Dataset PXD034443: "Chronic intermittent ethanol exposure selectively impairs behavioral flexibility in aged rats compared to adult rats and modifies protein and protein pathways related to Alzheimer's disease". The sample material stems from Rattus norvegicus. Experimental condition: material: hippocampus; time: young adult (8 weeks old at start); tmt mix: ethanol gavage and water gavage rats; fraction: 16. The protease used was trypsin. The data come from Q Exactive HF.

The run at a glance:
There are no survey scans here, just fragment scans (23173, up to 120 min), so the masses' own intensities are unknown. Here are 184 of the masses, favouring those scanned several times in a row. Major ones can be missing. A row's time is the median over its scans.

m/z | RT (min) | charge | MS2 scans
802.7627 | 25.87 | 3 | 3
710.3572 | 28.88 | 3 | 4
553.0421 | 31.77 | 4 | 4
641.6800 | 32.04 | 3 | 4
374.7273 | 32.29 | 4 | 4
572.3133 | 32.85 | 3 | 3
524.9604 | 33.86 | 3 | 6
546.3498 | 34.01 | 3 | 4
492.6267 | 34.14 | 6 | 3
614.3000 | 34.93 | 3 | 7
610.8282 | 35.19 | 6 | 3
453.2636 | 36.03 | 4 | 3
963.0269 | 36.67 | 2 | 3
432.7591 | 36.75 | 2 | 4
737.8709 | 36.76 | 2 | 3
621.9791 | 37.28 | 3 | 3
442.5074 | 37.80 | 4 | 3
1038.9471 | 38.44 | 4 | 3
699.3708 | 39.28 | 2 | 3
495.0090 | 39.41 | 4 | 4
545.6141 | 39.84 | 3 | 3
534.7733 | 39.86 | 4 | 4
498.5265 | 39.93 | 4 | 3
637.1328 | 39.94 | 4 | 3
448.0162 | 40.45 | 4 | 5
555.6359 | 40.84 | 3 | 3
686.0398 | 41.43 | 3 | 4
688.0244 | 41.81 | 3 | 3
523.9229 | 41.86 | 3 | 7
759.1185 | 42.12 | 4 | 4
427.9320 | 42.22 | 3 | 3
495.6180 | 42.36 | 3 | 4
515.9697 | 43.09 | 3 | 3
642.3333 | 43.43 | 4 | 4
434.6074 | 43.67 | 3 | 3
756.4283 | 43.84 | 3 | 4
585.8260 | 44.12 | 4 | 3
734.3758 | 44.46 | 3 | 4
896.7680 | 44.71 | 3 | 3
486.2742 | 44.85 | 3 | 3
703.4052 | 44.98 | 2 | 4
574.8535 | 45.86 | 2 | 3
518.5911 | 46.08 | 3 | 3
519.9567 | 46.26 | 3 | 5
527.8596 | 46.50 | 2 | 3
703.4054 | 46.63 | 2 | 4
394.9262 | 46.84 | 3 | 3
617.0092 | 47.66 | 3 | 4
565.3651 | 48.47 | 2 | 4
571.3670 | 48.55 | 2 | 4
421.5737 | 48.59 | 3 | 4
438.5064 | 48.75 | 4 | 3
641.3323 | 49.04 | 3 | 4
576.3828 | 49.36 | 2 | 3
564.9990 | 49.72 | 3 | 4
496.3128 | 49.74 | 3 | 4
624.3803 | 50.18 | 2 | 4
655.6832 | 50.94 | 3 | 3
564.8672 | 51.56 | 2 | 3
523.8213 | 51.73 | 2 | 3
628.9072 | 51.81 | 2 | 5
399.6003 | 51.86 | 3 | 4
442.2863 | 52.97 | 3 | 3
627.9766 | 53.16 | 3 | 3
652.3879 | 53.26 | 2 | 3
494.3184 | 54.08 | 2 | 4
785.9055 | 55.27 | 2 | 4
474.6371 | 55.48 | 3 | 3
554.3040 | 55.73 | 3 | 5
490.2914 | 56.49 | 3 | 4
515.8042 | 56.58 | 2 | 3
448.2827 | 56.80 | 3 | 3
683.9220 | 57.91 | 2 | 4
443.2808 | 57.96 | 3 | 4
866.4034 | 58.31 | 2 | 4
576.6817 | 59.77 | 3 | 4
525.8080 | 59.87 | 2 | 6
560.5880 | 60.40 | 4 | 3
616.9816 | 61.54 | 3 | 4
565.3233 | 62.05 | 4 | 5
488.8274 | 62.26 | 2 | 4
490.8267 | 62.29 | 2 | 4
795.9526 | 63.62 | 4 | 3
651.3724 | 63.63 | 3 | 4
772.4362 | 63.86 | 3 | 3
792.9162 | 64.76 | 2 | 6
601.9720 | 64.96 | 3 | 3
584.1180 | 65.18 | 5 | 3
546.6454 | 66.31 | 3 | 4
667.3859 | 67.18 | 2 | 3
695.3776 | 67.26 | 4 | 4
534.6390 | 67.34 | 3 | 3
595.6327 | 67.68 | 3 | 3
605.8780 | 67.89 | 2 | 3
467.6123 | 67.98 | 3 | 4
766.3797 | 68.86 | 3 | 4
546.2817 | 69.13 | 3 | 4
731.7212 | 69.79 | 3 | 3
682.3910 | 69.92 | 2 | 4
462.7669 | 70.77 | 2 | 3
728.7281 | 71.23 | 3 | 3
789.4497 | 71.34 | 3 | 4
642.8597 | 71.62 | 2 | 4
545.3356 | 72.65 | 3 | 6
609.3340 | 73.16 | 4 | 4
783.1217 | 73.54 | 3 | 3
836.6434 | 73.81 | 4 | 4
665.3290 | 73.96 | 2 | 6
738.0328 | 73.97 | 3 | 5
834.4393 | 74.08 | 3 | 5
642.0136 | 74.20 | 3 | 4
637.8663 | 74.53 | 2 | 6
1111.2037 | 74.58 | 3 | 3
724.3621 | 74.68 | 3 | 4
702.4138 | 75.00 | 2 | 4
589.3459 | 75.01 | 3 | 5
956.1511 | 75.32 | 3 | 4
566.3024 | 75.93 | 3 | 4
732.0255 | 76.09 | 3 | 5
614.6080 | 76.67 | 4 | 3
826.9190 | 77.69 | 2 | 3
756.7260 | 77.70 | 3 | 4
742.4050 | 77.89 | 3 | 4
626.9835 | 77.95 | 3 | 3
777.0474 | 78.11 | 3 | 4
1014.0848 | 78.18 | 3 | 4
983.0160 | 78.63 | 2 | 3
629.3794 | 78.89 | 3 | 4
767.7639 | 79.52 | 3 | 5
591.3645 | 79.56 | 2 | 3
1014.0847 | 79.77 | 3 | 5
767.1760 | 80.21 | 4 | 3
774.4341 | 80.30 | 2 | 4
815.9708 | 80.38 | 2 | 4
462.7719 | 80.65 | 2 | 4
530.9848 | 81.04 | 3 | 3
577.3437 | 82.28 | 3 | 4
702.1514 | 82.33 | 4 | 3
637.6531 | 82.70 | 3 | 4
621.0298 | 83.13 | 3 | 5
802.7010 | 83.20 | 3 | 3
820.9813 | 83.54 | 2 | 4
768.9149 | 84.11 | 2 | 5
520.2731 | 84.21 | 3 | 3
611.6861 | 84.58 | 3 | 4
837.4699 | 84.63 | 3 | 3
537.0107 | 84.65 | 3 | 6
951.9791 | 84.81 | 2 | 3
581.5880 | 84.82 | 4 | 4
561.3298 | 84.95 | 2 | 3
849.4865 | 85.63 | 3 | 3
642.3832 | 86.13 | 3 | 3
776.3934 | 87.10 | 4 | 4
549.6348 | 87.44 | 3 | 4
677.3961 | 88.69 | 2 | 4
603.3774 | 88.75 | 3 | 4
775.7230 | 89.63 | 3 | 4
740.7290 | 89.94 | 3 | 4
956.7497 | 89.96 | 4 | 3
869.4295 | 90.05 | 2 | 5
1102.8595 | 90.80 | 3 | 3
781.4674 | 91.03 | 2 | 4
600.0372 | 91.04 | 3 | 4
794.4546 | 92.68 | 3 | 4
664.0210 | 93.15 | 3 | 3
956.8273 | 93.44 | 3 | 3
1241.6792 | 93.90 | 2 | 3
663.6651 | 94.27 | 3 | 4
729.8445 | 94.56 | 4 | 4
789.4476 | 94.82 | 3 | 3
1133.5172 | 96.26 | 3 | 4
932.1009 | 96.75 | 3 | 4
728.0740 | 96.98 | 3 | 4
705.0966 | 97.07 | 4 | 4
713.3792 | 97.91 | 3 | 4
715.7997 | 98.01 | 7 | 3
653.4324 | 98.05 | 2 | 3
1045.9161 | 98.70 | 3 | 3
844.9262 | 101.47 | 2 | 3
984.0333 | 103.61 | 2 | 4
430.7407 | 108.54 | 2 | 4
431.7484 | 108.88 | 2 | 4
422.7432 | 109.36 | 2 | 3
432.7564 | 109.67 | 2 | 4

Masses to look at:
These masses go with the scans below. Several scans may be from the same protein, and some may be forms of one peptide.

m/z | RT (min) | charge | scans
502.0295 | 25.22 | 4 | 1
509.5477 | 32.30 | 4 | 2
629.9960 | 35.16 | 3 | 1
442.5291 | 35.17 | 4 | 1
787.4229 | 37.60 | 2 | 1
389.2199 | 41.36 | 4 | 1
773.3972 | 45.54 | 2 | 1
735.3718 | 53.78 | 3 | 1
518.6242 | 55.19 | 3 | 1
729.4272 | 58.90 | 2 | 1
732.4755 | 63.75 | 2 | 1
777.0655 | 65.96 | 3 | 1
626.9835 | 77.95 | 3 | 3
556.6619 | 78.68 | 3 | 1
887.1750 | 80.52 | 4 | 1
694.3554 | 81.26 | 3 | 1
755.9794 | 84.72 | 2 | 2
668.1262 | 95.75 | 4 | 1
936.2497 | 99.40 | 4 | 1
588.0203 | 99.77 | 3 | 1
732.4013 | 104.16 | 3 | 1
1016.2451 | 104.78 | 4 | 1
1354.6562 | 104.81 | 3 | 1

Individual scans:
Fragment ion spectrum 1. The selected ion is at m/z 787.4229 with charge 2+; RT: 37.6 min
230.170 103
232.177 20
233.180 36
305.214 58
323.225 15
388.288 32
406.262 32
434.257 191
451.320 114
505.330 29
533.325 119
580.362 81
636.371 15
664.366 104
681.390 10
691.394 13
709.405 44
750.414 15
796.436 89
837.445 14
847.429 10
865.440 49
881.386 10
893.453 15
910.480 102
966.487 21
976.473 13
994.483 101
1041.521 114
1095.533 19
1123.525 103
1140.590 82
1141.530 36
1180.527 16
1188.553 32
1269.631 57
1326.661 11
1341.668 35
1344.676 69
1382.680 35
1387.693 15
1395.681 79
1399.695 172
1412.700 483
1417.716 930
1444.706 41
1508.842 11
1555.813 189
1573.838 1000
Potential peptides:
1. [TMTpro]-EVMNSEEK[TMTpro]	0.99
Peak identities:
451.320 → y1 +K[TMTpro]
580.362 → y2 +E
709.405 → y3 +E
796.436 → y4 +S
910.480 → y5 +N
1041.521 → y6 +M
1140.590 → y7 +V
434.257 → b1 +[TMTpro]-E
533.325 → b2 +V
664.366 → b3 +M
865.440 → b5 +NS
994.483 → b6 +E
1123.525 → b7 +E
691.394 → y3-H2O
893.453 → y5-NH3
847.429 → b5-H2O
976.473 → b6-H2O
406.262 → a1
505.330 → a2
636.371 → a3
837.445 → a5
966.487 → a6
1095.533 → a7
1573.838 → p
305.214 → intact tag

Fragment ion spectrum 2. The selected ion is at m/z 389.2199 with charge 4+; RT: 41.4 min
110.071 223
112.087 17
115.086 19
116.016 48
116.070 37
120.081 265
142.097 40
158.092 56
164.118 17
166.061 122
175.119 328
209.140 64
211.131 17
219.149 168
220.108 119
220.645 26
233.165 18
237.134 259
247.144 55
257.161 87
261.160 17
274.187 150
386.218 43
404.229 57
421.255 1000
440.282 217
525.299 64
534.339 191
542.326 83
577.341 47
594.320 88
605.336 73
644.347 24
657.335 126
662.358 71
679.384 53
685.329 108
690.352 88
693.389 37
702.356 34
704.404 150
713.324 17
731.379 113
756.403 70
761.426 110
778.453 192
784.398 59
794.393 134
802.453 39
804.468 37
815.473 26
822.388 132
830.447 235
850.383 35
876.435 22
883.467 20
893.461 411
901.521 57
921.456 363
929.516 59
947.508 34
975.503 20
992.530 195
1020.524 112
Potential peptides:
1. [TMTpro]-VHYGC[Carbamidomethyl]VIFVR	0.99
Peak identities:
175.119 → y1 +R
274.187 → y2 +V
421.255 → y3 +F
211.131 → y3++
534.339 → y4 +I
704.404 → b3 +[TMTpro]-VHY
761.426 → b4 +G
921.456 → b5 +C[Carbamidomethyl]
1020.524 → b6 +V
158.092 → y1-NH3
257.161 → y2-NH3
404.229 → y3-NH3
893.461 → a5
992.530 → a6
219.149 → internal FV-CO
233.165 → internal IF-CO
247.144 → internal FV
261.160 → internal IF
110.071 → imm H
112.087 → imm R-NH3
120.081 → imm F

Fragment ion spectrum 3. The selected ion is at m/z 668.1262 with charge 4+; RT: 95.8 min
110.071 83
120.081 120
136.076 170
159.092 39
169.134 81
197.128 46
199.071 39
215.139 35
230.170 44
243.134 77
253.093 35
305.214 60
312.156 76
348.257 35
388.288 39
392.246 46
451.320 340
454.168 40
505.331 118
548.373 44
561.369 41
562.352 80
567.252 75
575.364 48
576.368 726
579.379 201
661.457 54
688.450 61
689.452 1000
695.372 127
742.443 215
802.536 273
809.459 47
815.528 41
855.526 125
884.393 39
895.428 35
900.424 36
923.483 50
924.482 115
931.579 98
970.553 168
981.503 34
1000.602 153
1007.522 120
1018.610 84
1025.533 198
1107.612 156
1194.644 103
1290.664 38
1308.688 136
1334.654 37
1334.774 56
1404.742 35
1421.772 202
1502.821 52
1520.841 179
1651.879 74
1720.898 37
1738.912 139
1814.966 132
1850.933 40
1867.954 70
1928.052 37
Potential peptides:
1. [TMTpro]-SLAILESMVLNSHDLYQK[TMTpro]	0.99
Peak identities:
451.320 → y1 +K[TMTpro]
579.379 → y2 +Q
742.443 → y3 +Y
855.526 → y4 +L
970.553 → y5 +D
1107.612 → y6 +H
1194.644 → y7 +S
1308.688 → y8 +N
1421.772 → y9 +L
1520.841 → y10 +V
1651.879 → y11 +M
1738.912 → y12 +S
1867.954 → y13 +E
392.246 → b1 +[TMTpro]-S
505.331 → b2 +L
576.368 → b3 +A
689.452 → b4 +I
802.536 → b5 +L
931.579 → b6 +E
1018.610 → b7 +S
1814.966 → b14
1928.052 → b15 +L
561.369 → y2-H2O
562.352 → y2-NH3
1404.742 → y9-NH3
1502.821 → y10-H2O
1720.898 → y12-H2O
1850.933 → y13-NH3
1000.602 → b7-H2O
548.373 → a3
661.457 → a4
215.139 → internal LE-CO
243.134 → internal LE
253.093 → internal HD
454.168 → internal NSHD
110.071 → imm H
136.076 → imm Y
305.214 → intact tag

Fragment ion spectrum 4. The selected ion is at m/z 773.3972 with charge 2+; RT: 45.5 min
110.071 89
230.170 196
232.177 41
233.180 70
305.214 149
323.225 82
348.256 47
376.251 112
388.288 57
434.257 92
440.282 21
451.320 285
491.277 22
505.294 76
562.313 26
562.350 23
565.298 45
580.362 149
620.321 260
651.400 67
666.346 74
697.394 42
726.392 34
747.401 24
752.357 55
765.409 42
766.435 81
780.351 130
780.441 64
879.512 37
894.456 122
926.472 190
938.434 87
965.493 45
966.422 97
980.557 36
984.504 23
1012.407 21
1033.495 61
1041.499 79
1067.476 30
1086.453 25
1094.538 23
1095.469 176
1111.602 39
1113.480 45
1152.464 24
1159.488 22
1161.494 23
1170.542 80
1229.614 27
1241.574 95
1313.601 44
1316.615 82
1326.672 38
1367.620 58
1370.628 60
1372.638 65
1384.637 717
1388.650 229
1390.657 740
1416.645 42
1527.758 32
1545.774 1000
Potential peptides:
1. [TMTpro]-AEDC[Carbamidomethyl]WEK[TMTpro]	0.99
Peak identities:
451.320 → y1 +K[TMTpro]
580.362 → y2 +E
766.435 → y3 +W
926.472 → y4 +C[Carbamidomethyl]
1041.499 → y5 +D
1170.542 → y6 +E
376.251 → b1 +[TMTpro]-A
505.294 → b2 +E
620.321 → b3 +D
780.351 → b4 +C[Carbamidomethyl]
966.422 → b5 +W
1095.469 → b6 +E
562.350 → y2-H2O
348.256 → a1
752.357 → a4
938.434 → a5
1067.476 → a6
305.214 → intact tag

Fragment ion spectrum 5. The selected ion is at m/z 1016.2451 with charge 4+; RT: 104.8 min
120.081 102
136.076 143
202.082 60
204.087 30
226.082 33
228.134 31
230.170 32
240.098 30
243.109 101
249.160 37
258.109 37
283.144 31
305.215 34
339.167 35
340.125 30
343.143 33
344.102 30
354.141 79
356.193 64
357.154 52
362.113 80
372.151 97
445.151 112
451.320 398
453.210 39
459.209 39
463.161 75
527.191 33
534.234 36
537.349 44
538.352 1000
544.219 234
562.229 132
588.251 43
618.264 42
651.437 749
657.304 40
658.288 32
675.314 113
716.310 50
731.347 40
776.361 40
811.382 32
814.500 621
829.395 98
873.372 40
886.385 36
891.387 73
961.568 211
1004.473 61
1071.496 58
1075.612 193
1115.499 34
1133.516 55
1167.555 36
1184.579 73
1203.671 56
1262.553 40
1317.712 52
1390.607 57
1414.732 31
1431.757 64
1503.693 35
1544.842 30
Potential peptides:
1. NSC[Carbamidomethyl]TVITDLEEQLNQLTEDNAELNNQNFYLSK[TMTpro]	0.99
Peak identities:
451.320 → y1 +K[TMTpro]
538.352 → y2 +S
651.437 → y3 +L
814.500 → y4 +Y
961.568 → y5 +F
1075.612 → y6 +N
1203.671 → y7 +Q
1317.712 → y8 +N
1431.757 → y9 +N
1544.842 → y10 +L
202.082 → b2 +NS
362.113 → b3 +C[Carbamidomethyl]
463.161 → b4 +T
562.229 → b5 +V
675.314 → b6 +I
776.361 → b7 +T
891.387 → b8 +D
1004.473 → b9 +L
1133.516 → b10 +E
1262.553 → b11 +E
1390.607 → b12 +Q
1503.693 → b13 +L
1414.732 → y9-NH3
344.102 → b3-H2O
445.151 → b4-H2O
544.219 → b5-H2O
657.304 → b6-H2O
658.288 → b6-NH3
873.372 → b8-H2O
1115.499 → b10-H2O
534.234 → a5
228.134 → internal LN
240.098 → internal EQ-H2O
243.109 → internal NQ
258.109 → internal EQ
356.193 → internal QLN
357.154 → internal NNQ
459.209 → internal TDLE
120.081 → imm F
136.076 → imm Y
305.215 → intact tag

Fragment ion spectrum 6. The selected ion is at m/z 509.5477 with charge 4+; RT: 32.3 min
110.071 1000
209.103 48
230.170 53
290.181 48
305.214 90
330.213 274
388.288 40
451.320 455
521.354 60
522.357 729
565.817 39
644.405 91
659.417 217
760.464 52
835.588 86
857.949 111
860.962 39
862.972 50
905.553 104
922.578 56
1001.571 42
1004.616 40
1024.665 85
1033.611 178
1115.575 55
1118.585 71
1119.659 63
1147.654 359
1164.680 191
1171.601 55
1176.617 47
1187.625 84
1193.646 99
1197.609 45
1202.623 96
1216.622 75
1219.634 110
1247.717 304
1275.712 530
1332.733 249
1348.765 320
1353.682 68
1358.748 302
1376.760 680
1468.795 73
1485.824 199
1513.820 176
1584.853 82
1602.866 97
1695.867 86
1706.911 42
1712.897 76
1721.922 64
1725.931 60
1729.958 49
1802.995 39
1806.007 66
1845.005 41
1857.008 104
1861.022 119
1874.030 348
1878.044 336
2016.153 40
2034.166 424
Potential peptides:
1. [TMTpro]-LSRPFQNQTHAK[TMTpro]	0.99
Peak identities:
451.320 → y1 +K[TMTpro]
522.357 → y2 +A
659.417 → y3 +H
330.213 → y3++
760.464 → y4 +T
565.817 → y7++ +QNQ
905.553 → b5
1033.611 → b6 +Q
1147.654 → b7 +N
1275.712 → b8 +Q
1376.760 → b9 +T
1513.820 → b10 +H
1584.853 → b11 +A
644.405 → b3-NH3
1358.748 → b9-H2O
1119.659 → a7
1247.717 → a8
1348.765 → a9
1485.824 → a10
209.103 → internal HA
110.071 → imm H
305.214 → intact tag

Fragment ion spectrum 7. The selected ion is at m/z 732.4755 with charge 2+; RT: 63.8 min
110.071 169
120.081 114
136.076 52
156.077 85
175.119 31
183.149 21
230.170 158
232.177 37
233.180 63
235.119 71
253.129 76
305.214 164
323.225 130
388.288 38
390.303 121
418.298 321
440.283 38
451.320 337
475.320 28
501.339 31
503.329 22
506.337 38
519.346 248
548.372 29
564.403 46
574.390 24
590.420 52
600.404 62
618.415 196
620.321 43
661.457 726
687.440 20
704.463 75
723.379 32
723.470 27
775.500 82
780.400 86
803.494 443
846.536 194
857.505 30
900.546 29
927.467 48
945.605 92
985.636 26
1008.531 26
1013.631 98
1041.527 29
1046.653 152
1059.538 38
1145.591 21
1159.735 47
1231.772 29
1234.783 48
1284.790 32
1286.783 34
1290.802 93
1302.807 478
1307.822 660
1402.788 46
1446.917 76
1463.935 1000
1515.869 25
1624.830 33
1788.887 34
Potential peptides:
1. [TMTpro]-LTVNAPIK[TMTpro]	0.98
Peak identities:
451.320 → y1 +K[TMTpro]
564.403 → y2 +I
661.457 → y3 +P
846.536 → y5 +NA
945.605 → y6 +V
1046.653 → y7 +T
418.298 → b1 +[TMTpro]-L
519.346 → b2 +T
618.415 → b3 +V
803.494 → b5 +NA
900.546 → b6 +P
1013.631 → b7 +I
501.339 → b2-H2O
600.404 → b3-H2O
390.303 → a1
590.420 → a3
775.500 → a5
985.636 → a7
723.470 → p-H2O++
1463.935 → p
305.214 → intact tag

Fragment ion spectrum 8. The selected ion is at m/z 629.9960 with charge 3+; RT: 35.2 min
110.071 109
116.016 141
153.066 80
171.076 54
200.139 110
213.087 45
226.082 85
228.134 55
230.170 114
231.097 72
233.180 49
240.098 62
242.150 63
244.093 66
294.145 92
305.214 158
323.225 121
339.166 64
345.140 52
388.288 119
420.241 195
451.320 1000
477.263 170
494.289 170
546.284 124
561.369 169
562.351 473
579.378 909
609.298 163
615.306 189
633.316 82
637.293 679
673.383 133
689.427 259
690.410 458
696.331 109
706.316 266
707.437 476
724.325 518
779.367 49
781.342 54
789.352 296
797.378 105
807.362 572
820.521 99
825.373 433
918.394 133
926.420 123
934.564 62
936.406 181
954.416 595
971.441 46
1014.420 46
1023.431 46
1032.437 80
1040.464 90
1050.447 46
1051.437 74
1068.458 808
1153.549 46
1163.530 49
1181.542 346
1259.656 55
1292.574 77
Potential peptides:
1. [TMTpro]-DGC[Carbamidomethyl]STENLQQK[TMTpro]	0.99
Peak identities:
451.320 → y1 +K[TMTpro]
579.378 → y2 +Q
707.437 → y3 +Q
820.521 → y4 +L
934.564 → y5 +N
420.241 → b1 +[TMTpro]-D
477.263 → b2 +G
637.293 → b3 +C[Carbamidomethyl]
724.325 → b4 +S
825.373 → b5 +T
954.416 → b6 +E
1068.458 → b7 +N
1181.542 → b8 +L
561.369 → y2-H2O
562.351 → y2-NH3
689.427 → y3-H2O
690.410 → y3-NH3
706.316 → b4-H2O
807.362 → b5-H2O
936.406 → b6-H2O
1050.447 → b7-H2O
1051.437 → b7-NH3
1163.530 → b8-H2O
1292.574 → b9-NH3
609.298 → a3
696.331 → a4
797.378 → a5
926.420 → a6
1040.464 → a7
1153.549 → a8
200.139 → internal NL-CO
213.087 → internal TE-H2O
226.082 → internal EN-H2O
228.134 → internal NL
231.097 → internal TE
242.150 → internal LQ
244.093 → internal EN
345.140 → internal TEN
305.214 → intact tag

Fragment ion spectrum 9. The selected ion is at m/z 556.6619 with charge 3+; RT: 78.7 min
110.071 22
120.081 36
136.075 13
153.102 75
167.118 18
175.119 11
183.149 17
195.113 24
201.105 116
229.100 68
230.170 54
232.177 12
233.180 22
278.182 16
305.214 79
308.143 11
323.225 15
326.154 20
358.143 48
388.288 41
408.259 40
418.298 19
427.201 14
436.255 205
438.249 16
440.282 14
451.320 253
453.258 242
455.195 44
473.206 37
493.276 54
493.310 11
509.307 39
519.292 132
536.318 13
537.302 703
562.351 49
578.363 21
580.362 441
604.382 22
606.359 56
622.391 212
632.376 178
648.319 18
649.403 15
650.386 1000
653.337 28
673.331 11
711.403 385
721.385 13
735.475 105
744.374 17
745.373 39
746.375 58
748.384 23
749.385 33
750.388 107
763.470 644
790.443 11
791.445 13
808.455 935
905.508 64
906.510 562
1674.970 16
Potential peptides:
1. [TMTpro]-MTILPPMEK[TMTpro]	0.99
Peak identities:
451.320 → y1 +K[TMTpro]
580.362 → y2 +E
711.403 → y3 +M
808.455 → y4 +P
905.508 → y5 +P
453.258 → y5++
436.255 → b1 +[TMTpro]-M
537.302 → b2 +T
650.386 → b3 +I
763.470 → b4 +L
562.351 → y2-H2O
790.443 → y4-H2O
519.292 → b2-H2O
632.376 → b3-H2O
408.259 → a1
509.307 → a2
622.391 → a3
735.475 → a4
167.118 → internal PP-CO
195.113 → internal PP
201.105 → internal PM-CO
229.100 → internal PM
326.154 → internal PPM
358.143 → internal PME
455.195 → internal PPME
305.214 → intact tag

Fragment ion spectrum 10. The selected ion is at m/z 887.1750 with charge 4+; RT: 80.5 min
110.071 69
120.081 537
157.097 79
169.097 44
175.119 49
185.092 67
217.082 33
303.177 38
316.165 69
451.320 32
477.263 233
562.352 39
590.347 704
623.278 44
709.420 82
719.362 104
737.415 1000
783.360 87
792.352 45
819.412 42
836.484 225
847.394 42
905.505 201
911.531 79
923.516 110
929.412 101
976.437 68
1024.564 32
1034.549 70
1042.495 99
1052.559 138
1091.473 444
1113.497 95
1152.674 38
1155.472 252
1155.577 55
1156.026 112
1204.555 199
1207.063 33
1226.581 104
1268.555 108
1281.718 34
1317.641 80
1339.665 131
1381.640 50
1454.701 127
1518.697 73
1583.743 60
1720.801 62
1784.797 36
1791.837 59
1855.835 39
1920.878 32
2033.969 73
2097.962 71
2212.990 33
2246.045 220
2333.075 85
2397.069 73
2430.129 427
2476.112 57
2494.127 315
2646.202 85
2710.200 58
Potential peptides:
1. [TMTpro]-GDIFVSEPSPDLEAHEHLLPC[Carbamidomethyl]DQM[Oxidation]FWR	0.99
Peak identities:
175.119 → y1 +R
783.360 → y5
1155.472 → y8 +PC[Carbamidomethyl]D
1268.555 → y9 +L
1381.640 → y10 +L
1518.697 → y11 +H
1784.797 → y13 +HE
1855.835 → y14 +A
2097.962 → y16 +LE
2212.990 → y17 +D
2397.069 → y19 +SP
2494.127 → y20 +P
2710.200 → y22 +SE
477.263 → b2 +[TMTpro]-GD
590.347 → b3 +I
737.415 → b4 +F
836.484 → b5 +V
923.516 → b6 +S
1052.559 → b7 +E
719.362 → y5-CH4SO
1091.473 → y8-CH4SO
1204.555 → y9-CH4SO
1317.641 → y10-CH4SO
1454.701 → y11-CH4SO
1583.743 → y12-CH4SO
1720.801 → y13-CH4SO
1791.837 → y14-CH4SO
1920.878 → y15-CH4SO
2033.969 → y16-CH4SO
2246.045 → y18-CH4SO
2333.075 → y19-CH4SO
2430.129 → y20-CH4SO
2476.112 → y20-H2O
2646.202 → y22-CH4SO
905.505 → b6-H2O
1034.549 → b7-H2O
562.352 → a3
709.420 → a4
1024.564 → a7
157.097 → internal PS-CO
185.092 → internal PS
217.082 → internal SE
110.071 → imm H
120.081 → imm F

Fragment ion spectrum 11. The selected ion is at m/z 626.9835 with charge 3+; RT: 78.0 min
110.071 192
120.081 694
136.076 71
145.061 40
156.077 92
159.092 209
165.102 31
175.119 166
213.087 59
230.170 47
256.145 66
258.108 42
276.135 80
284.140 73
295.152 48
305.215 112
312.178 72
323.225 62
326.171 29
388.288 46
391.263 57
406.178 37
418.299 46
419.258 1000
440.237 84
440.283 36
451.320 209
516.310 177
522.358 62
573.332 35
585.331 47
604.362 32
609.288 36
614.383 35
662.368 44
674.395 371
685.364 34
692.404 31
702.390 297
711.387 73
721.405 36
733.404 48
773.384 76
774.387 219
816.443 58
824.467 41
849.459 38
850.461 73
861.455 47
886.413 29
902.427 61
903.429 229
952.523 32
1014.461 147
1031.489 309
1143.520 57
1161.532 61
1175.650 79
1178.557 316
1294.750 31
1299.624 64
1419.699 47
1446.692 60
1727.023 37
Potential peptides:
1. [TMTpro]-NPWFQEFWQHR	0.99
Peak identities:
175.119 → y1 +R
312.178 → y2 +H
440.237 → y3 +Q
773.384 → y5 +FW
902.427 → y6 +E
419.258 → b1 +[TMTpro]-N
516.310 → b2 +P
702.390 → b3 +W
849.459 → b4 +F
295.152 → y2-NH3
609.288 → y4-NH3
685.364 → b3-NH3
391.263 → a1
674.395 → a3
256.145 → internal PW-CO
258.108 → internal QE
276.135 → internal FQ
284.140 → internal PW
110.071 → imm H
120.081 → imm F
159.092 → imm W
305.215 → intact tag

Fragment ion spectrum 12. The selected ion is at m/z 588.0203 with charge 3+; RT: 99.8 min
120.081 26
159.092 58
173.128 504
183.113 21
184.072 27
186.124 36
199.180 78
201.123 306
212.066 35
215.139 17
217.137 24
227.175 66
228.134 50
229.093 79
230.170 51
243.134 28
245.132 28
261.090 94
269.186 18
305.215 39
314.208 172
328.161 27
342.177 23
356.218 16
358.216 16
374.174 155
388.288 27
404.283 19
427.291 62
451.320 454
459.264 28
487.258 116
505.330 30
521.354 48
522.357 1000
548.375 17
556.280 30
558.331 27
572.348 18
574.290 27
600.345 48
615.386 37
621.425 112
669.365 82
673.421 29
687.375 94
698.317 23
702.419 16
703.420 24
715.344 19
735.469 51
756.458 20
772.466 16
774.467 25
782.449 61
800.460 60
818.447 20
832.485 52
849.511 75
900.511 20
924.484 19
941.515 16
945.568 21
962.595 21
Potential peptides: no confident match

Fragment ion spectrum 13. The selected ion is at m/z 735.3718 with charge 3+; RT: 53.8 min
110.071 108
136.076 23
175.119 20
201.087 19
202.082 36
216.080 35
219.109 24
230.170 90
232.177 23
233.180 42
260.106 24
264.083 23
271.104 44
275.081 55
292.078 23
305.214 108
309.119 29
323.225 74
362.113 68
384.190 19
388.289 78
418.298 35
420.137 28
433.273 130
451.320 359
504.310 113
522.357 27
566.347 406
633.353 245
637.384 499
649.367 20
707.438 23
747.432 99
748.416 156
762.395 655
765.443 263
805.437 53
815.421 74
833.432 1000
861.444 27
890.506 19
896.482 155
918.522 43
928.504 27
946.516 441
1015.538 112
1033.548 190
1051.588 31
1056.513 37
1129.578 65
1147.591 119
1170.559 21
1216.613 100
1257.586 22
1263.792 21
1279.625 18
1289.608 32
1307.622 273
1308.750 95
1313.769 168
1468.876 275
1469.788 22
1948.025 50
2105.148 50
Potential peptides: no reliable match

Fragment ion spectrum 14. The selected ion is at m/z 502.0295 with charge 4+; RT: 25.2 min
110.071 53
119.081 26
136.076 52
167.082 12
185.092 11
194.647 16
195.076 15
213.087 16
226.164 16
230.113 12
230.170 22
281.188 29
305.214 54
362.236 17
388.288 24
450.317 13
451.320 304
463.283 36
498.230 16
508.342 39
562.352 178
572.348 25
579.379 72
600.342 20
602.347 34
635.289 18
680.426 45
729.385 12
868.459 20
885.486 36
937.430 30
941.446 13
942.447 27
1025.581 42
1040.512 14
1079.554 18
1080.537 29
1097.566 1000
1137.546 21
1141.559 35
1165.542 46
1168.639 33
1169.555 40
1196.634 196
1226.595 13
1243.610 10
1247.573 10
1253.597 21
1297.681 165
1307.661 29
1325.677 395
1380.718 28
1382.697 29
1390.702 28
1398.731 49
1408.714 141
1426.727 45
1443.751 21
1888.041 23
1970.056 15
Potential peptides:
1. [TMTpro]-GTHERPDVETQK[TMTpro]	0.99
Peak identities:
451.320 → y1 +K[TMTpro]
226.164 → y1++
579.379 → y2 +Q
680.426 → y3 +T
362.236 → b1 +[TMTpro]-G
463.283 → b2 +T
600.342 → b3 +H
729.385 → b4 +E
885.486 → b5 +R
1097.566 → b7 +PD
1196.634 → b8 +V
1325.677 → b9 +E
1426.727 → b10 +T
562.352 → y2-NH3
868.459 → b5-NH3
1079.554 → b7-H2O
1080.537 → b7-NH3
1307.661 → b9-H2O
1408.714 → b10-H2O
572.348 → a3
1168.639 → a8
1297.681 → a9
1398.731 → a10
185.092 → internal PD-CO
213.087 → internal PD
230.113 → internal TQ
498.230 → internal ERPD
110.071 → imm H
305.214 → intact tag

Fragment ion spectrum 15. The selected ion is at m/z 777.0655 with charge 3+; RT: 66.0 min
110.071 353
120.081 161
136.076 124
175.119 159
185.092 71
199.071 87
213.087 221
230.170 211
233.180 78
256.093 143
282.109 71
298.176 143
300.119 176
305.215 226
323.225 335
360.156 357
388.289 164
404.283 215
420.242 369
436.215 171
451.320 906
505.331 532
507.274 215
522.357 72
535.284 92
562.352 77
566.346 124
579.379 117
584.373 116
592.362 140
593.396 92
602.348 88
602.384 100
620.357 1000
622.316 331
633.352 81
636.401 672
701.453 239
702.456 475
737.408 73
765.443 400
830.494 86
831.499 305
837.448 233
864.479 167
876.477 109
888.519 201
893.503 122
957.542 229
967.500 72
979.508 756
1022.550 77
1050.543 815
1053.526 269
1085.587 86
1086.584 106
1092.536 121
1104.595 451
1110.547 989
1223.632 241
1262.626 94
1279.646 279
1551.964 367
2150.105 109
Potential peptides:
1. [TMTpro]-N[Deamidated]SLPFDAPDSSQEGQK[TMTpro]	0.99
Peak identities:
451.320 → y1 +K[TMTpro]
579.379 → y2 +Q
636.401 → y3 +G
765.443 → y4 +E
893.503 → y5 +Q
1279.646 → y9
420.242 → b1 +[TMTpro]-N[Deamidated]
507.274 → b2 +S
620.357 → b3 +L
864.479 → b5 +PF
979.508 → b6 +D
1050.543 → b7 +A
1262.626 → b9 +PD
562.352 → y2-NH3
876.477 → y5-NH3
602.348 → b3-H2O
592.362 → a3
1022.550 → a7
185.092 → internal PD-CO
213.087 → internal PD
282.109 → internal PDS-H2O
298.176 → internal SLP
300.119 → internal PDS
360.156 → internal PFD
120.081 → imm F
305.215 → intact tag

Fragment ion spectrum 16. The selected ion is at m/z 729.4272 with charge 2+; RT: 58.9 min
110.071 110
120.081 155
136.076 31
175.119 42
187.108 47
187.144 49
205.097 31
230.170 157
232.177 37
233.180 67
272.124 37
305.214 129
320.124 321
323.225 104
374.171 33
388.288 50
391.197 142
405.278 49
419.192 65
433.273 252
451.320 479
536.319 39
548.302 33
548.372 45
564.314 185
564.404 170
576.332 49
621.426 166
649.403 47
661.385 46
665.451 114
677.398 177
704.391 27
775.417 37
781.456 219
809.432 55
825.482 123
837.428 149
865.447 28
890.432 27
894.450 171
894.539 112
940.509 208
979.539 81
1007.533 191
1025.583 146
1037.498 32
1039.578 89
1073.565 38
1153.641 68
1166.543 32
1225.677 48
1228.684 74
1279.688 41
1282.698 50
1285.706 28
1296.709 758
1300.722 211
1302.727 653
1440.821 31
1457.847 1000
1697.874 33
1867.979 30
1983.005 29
Potential peptides:
1. [TMTpro]-QMLC[Carbamidomethyl]GIK[TMTpro]	0.99
Peak identities:
451.320 → y1 +K[TMTpro]
564.404 → y2 +I
621.426 → y3 +G
781.456 → y4 +C[Carbamidomethyl]
894.539 → y5 +L
1025.583 → y6 +M
433.273 → b1 +[TMTpro]-Q
564.314 → b2 +M
677.398 → b3 +L
837.428 → b4 +C[Carbamidomethyl]
894.450 → b5 +G
1007.533 → b6 +I
405.278 → a1
536.319 → a2
649.403 → a3
809.432 → a4
979.539 → a6
1457.847 → p
305.214 → intact tag

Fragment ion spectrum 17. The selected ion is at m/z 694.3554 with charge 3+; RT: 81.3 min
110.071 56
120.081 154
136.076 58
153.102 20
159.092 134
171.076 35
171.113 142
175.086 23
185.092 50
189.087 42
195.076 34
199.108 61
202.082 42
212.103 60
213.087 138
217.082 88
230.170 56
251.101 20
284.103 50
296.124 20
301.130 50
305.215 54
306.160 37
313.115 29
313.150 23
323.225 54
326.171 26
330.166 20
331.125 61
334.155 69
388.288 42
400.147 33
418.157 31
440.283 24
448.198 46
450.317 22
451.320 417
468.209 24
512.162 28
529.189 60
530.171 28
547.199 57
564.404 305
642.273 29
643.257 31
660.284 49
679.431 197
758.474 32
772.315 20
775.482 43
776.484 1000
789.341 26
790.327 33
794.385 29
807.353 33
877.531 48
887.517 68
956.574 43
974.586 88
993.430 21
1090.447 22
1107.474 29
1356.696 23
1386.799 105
Potential peptides:
1. TDNSEIFWNPTPDIK[TMTpro]	0.99
Peak identities:
451.320 → y1 +K[TMTpro]
564.404 → y2 +I
679.431 → y3 +D
776.484 → y4 +P
877.531 → y5 +T
974.586 → y6 +P
217.082 → b2 +TD
331.125 → b3 +N
418.157 → b4 +S
547.199 → b5 +E
660.284 → b6 +I
807.353 → b7 +F
993.430 → b8 +W
1107.474 → b9 +N
758.474 → y4-H2O
956.574 → y6-H2O
313.115 → b3-H2O
400.147 → b4-H2O
529.189 → b5-H2O
530.171 → b5-NH3
642.273 → b6-H2O
643.257 → b6-NH3
789.341 → b7-H2O
790.327 → b7-NH3
1090.447 → b9-NH3
189.087 → a2
171.113 → internal PT-CO
185.092 → internal PD-CO
199.108 → internal PT
202.082 → internal NS
212.103 → internal NP
213.087 → internal PD
301.130 → internal WN
306.160 → internal FW-CO
313.150 → internal NPT
326.171 → internal PDI
330.166 → internal SEI
334.155 → internal FW
448.198 → internal FWN
120.081 → imm F
159.092 → imm W
305.215 → intact tag

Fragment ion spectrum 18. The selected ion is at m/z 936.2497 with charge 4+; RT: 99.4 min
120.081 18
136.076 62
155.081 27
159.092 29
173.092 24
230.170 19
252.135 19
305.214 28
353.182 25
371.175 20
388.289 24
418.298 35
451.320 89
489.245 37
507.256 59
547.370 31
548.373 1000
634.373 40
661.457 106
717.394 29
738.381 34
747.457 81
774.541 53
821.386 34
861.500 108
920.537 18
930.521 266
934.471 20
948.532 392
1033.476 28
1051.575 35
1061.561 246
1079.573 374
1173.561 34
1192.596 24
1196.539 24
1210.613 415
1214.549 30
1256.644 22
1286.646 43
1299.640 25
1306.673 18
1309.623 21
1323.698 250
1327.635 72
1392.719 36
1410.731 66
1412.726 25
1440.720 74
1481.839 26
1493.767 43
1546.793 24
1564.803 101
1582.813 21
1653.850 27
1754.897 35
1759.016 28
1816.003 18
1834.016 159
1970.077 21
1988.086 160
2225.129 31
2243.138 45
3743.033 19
Potential peptides:
1. [TMTpro]-ISELNSMMLSTAATPGPPGTPIC[Carbamidomethyl]SSYLIPK[TMTpro]	0.99
Peak identities:
451.320 → y1 +K[TMTpro]
548.373 → y2 +P
661.457 → y3 +I
774.541 → y4 +L
1481.839 → y10
1834.016 → y14
1988.086 → y16 +PG
418.298 → b1 +[TMTpro]-I
634.373 → b3 +SE
747.457 → b4 +L
861.500 → b5 +N
948.532 → b6 +S
1079.573 → b7 +M
1210.613 → b8 +M
1323.698 → b9 +L
1410.731 → b10 +S
1582.813 → b12 +TA
1653.850 → b13 +A
1754.897 → b14 +T
1816.003 → y14-H2O
1970.077 → y16-H2O
930.521 → b6-H2O
1061.561 → b7-H2O
1192.596 → b8-H2O
1306.673 → b9-NH3
1392.719 → b10-H2O
1493.767 → b11-H2O
1564.803 → b12-H2O
2243.138 → b20-H2O
920.537 → a6
1051.575 → a7
155.081 → internal PG
173.092 → internal TA
252.135 → internal PGP
353.182 → internal TPGP
371.175 → internal PIC[Carbamidomethyl]
507.256 → internal PGPPGT
136.076 → imm Y
305.214 → intact tag

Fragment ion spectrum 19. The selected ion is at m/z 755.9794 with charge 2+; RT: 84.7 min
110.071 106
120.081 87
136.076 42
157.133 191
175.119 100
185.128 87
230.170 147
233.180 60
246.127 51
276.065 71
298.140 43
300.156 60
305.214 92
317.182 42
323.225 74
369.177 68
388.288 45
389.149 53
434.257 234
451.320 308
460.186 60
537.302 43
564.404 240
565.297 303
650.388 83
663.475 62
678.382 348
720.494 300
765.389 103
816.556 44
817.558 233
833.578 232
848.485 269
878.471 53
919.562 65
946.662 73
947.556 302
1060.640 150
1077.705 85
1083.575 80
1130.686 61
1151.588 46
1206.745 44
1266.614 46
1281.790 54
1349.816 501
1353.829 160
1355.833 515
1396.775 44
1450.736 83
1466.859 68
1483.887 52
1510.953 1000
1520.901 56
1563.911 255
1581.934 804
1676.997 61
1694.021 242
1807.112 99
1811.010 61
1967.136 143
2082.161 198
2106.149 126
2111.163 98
Potential peptides:
1. [TMTpro]-EMILGVLK[TMTpro]	0.99
Peak identities:
451.320 → y1 +K[TMTpro]
564.404 → y2 +L
663.475 → y3 +V
720.494 → y4 +G
833.578 → y5 +L
946.662 → y6 +I
1077.705 → y7 +M
434.257 → b1 +[TMTpro]-E
565.297 → b2 +M
678.382 → b3 +I
848.485 → b5 +LG
947.556 → b6 +V
1060.640 → b7 +L
816.556 → y5-NH3
537.302 → a2
650.388 → a3
919.562 → a6
1510.953 → p
305.214 → intact tag

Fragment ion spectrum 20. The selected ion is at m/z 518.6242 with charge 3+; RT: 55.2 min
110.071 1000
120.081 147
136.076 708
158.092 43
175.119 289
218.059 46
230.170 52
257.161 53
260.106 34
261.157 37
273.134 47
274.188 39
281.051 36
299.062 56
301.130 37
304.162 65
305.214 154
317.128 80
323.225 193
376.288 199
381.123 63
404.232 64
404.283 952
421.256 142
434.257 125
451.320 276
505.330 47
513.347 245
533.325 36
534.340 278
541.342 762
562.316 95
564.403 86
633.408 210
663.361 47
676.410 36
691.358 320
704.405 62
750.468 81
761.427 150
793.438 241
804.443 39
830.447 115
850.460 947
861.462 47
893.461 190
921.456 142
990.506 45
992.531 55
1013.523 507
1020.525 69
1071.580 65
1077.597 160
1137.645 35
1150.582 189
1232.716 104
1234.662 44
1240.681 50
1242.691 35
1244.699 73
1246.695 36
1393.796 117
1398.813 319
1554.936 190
The same neutral mass as scan 2, at another charge, but 14 min later. Recurring here: scan 2's b3, b4, b5, b6, y1, y2, y3 and y4.
Potential peptides:
1. [TMTpro]-VHYGC[Carbamidomethyl]VIFVR	0.99
Peak identities:
175.119 → y1 +R
274.188 → y2 +V
421.256 → y3 +F
534.340 → y4 +I
633.408 → y5 +V
793.438 → y6 +C[Carbamidomethyl]
850.460 → y7 +G
1013.523 → y8 +Y
1150.582 → y9 +H
404.283 → b1 +[TMTpro]-V
541.342 → b2 +H
704.405 → b3 +Y
761.427 → b4 +G
921.456 → b5 +C[Carbamidomethyl]
1020.525 → b6 +V
158.092 → y1-NH3
257.161 → y2-NH3
404.232 → y3-NH3
376.288 → a1
513.347 → a2
676.410 → a3
893.461 → a5
992.531 → a6
218.059 → internal GC[Carbamidomethyl]
260.106 → internal C[Carbamidomethyl]V
273.134 → internal HY-CO
301.130 → internal HY
317.128 → internal GC[Carbamidomethyl]V
381.123 → internal YGC[Carbamidomethyl]
110.071 → imm H
120.081 → imm F
136.076 → imm Y
305.214 → intact tag

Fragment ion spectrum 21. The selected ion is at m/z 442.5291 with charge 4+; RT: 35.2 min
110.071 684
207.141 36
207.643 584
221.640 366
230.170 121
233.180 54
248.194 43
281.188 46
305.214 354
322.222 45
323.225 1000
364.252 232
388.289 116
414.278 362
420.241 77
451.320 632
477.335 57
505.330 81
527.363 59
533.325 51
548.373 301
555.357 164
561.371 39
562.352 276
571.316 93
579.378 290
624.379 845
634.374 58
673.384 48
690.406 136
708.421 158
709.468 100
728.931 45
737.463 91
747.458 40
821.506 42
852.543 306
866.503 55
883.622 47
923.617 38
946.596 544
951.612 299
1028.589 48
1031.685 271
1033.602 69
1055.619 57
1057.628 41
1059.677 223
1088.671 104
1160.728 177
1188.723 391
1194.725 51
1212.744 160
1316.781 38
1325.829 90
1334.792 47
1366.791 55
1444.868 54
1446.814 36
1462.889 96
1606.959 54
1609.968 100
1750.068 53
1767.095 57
Potential peptides:
1. [TMTpro]-HLEEAK[TMTpro]K[TMTpro]	0.98
Peak identities:
451.320 → y1 +K[TMTpro]
883.622 → y2 +K[TMTpro]
1212.744 → y5 +EEA
1325.829 → y6 +L
221.640 → b1++ +[TMTpro]-H
555.357 → b2 +L
1316.781 → b6
1194.725 → y5-H2O
414.278 → a1
527.363 → a2
1767.095 → p
110.071 → imm H
305.214 → intact tag

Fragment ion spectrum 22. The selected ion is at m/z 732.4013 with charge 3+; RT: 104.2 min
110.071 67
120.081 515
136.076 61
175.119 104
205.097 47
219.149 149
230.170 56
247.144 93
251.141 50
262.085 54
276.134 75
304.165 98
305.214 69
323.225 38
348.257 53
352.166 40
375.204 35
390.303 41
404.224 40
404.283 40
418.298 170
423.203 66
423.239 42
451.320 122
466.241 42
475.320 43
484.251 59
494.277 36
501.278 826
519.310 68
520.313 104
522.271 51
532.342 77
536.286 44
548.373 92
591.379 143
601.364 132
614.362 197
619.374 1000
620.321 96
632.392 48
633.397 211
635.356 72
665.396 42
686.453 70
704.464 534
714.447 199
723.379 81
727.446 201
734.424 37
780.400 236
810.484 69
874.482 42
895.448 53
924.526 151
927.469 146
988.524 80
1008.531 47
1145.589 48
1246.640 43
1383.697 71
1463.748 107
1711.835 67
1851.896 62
Potential peptides:
1. VFGFAIVATSTLNM[Oxidation]LIPSAAR	0.99
Peak identities:
175.119 → y1 +R
404.224 → y4 +SAA
501.278 → y5 +P
251.141 → y5++
614.362 → y6 +I
727.446 → y7 +L
874.482 → y8 +M[Oxidation]
988.524 → y9 +N
247.144 → b2 +VF
304.165 → b3 +G
522.271 → b5 +FA
635.356 → b6 +I
734.424 → b7 +V
484.251 → y5-NH3
810.484 → y8-CH4SO
924.526 → y9-CH4SO
219.149 → a2
494.277 → a5
276.134 → internal GFA
352.166 → internal FGF
423.203 → internal FGFA
120.081 → imm F

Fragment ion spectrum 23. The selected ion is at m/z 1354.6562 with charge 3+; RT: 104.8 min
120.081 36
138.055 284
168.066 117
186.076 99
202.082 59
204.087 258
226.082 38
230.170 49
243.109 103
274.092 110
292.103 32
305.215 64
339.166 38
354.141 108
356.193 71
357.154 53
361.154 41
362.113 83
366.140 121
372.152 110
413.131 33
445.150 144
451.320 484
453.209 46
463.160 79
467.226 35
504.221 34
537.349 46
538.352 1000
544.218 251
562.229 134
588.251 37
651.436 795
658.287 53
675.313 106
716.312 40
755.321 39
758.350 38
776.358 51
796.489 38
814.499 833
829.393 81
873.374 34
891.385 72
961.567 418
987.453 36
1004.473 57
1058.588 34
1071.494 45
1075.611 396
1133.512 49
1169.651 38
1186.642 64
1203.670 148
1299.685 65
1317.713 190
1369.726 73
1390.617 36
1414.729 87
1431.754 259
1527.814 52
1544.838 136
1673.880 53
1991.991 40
Same neutral mass as scan 5, in a different charge state and at about the same time. Recurring here: that scan's y3, y4, y5, y6, y7, y8, y9 and y10.
Potential peptides:
1. NSC[Carbamidomethyl]TVITDLEEQLNQLTEDNAELNNQNFYLSK[TMTpro]	0.99
Peak identities:
451.320 → y1 +K[TMTpro]
538.352 → y2 +S
651.436 → y3 +L
814.499 → y4 +Y
961.567 → y5 +F
1075.611 → y6 +N
1203.670 → y7 +Q
1317.713 → y8 +N
1431.754 → y9 +N
1544.838 → y10 +L
1673.880 → y11 +E
202.082 → b2 +NS
362.113 → b3 +C[Carbamidomethyl]
463.160 → b4 +T
562.229 → b5 +V
675.313 → b6 +I
776.358 → b7 +T
891.385 → b8 +D
1004.473 → b9 +L
1133.512 → b10 +E
1390.617 → b12 +EQ
796.489 → y4-H2O
1058.588 → y6-NH3
1186.642 → y7-NH3
1414.729 → y9-NH3
1527.814 → y10-NH3
445.150 → b4-H2O
544.218 → b5-H2O
658.287 → b6-NH3
758.350 → b7-H2O
873.374 → b8-H2O
987.453 → b9-NH3
243.109 → internal NQ
356.193 → internal QLN
357.154 → internal NNQ
361.154 → internal C[Carbamidomethyl]TV
504.221 → internal NQNF
120.081 → imm F
305.215 → intact tag

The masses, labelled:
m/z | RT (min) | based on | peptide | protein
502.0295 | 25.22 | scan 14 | [TMTpro]-GTHERPDVETQK[TMTpro] | Usp4
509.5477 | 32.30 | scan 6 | [TMTpro]-LSRPFQNQTHAK[TMTpro] | Mapk10 (or a close relative)
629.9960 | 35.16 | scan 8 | [TMTpro]-DGC[Carbamidomethyl]STENLQQK[TMTpro] | Sphkap
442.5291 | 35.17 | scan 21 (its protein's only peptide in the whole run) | [TMTpro]-HLEEAK[TMTpro]K[TMTpro] | Cep164 (rests on one peptide)
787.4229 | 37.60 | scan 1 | [TMTpro]-EVMNSEEK[TMTpro] | Mapk10
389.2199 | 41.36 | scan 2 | [TMTpro]-VHYGC[Carbamidomethyl]VIFVR | Slc17a7 (or a close relative)
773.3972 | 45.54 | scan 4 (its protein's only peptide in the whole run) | [TMTpro]-AEDC[Carbamidomethyl]WEK[TMTpro] | Coq2 (rests on one peptide)
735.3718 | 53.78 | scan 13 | not assigned | -
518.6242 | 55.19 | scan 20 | [TMTpro]-VHYGC[Carbamidomethyl]VIFVR | Slc17a7 (or a close relative)
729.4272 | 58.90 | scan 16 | [TMTpro]-QMLC[Carbamidomethyl]GIK[TMTpro] | Mapk10 (or a close relative)
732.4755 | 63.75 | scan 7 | [TMTpro]-LTVNAPIK[TMTpro] | Sphkap
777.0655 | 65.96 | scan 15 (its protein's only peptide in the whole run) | [TMTpro]-N[Deamidated]SLPFDAPDSSQEGQK[TMTpro] | Hycc2 (rests on one peptide)
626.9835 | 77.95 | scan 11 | [TMTpro]-NPWFQEFWQHR | Grm5
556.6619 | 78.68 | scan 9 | [TMTpro]-MTILPPMEK[TMTpro] | Gpt
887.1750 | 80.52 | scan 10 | [TMTpro]-GDIFVSEPSPDLEAHEHLLPC[Carbamidomethyl]DQM[Oxidation]FWR | Tecpr1
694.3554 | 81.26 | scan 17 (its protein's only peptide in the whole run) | TDNSEIFWNPTPDIK[TMTpro] | Osbpl8 (rests on one peptide)
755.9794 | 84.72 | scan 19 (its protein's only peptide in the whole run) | [TMTpro]-EMILGVLK[TMTpro] | Sytl5 (rests on one peptide)
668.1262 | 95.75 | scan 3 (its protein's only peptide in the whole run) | [TMTpro]-SLAILESMVLNSHDLYQK[TMTpro] | Elmo1 (rests on one peptide)
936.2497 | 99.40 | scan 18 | [TMTpro]-ISELNSMMLSTAATPGPPGTPIC[Carbamidomethyl]SSYLIPK[TMTpro] | Grm5
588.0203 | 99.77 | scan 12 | not assigned | -
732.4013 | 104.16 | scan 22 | VFGFAIVATSTLNM[Oxidation]LIPSAAR | Slc17a7
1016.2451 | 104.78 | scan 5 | NSC[Carbamidomethyl]TVITDLEEQLNQLTEDNAELNNQNFYLSK[TMTpro] | Cit
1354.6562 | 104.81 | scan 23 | NSC[Carbamidomethyl]TVITDLEEQLNQLTEDNAELNNQNFYLSK[TMTpro] | Cit

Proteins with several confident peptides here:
- Scans 1, 6 and 16: 3 peptides of Mitogen-activated protein kinase 10 (Mapk10, P49187). These scans cover residues 95-106, 172-178 and 397-404 of its 464 residues. 2 of the peptides could also come from a close relative.
- Scans 2, 20 and 22: 2 peptides of Vesicular glutamate transporter 1 (Slc17a7, Q62634). These scans cover residues 146-176 of its 560 residues. 1 of the peptides could also come from a close relative.
- Scans 7 and 8: 2 peptides of A-kinase anchor protein SPHKAP (Sphkap, P0C6C0). These scans cover residues 91-101 and 1230-1237 of its 1683 residues.
- Scans 11 and 18: 2 peptides of Metabotropic glutamate receptor 5 (Grm5, P31424). These scans cover residues 351-361 and 1068-1097 of its 1203 residues.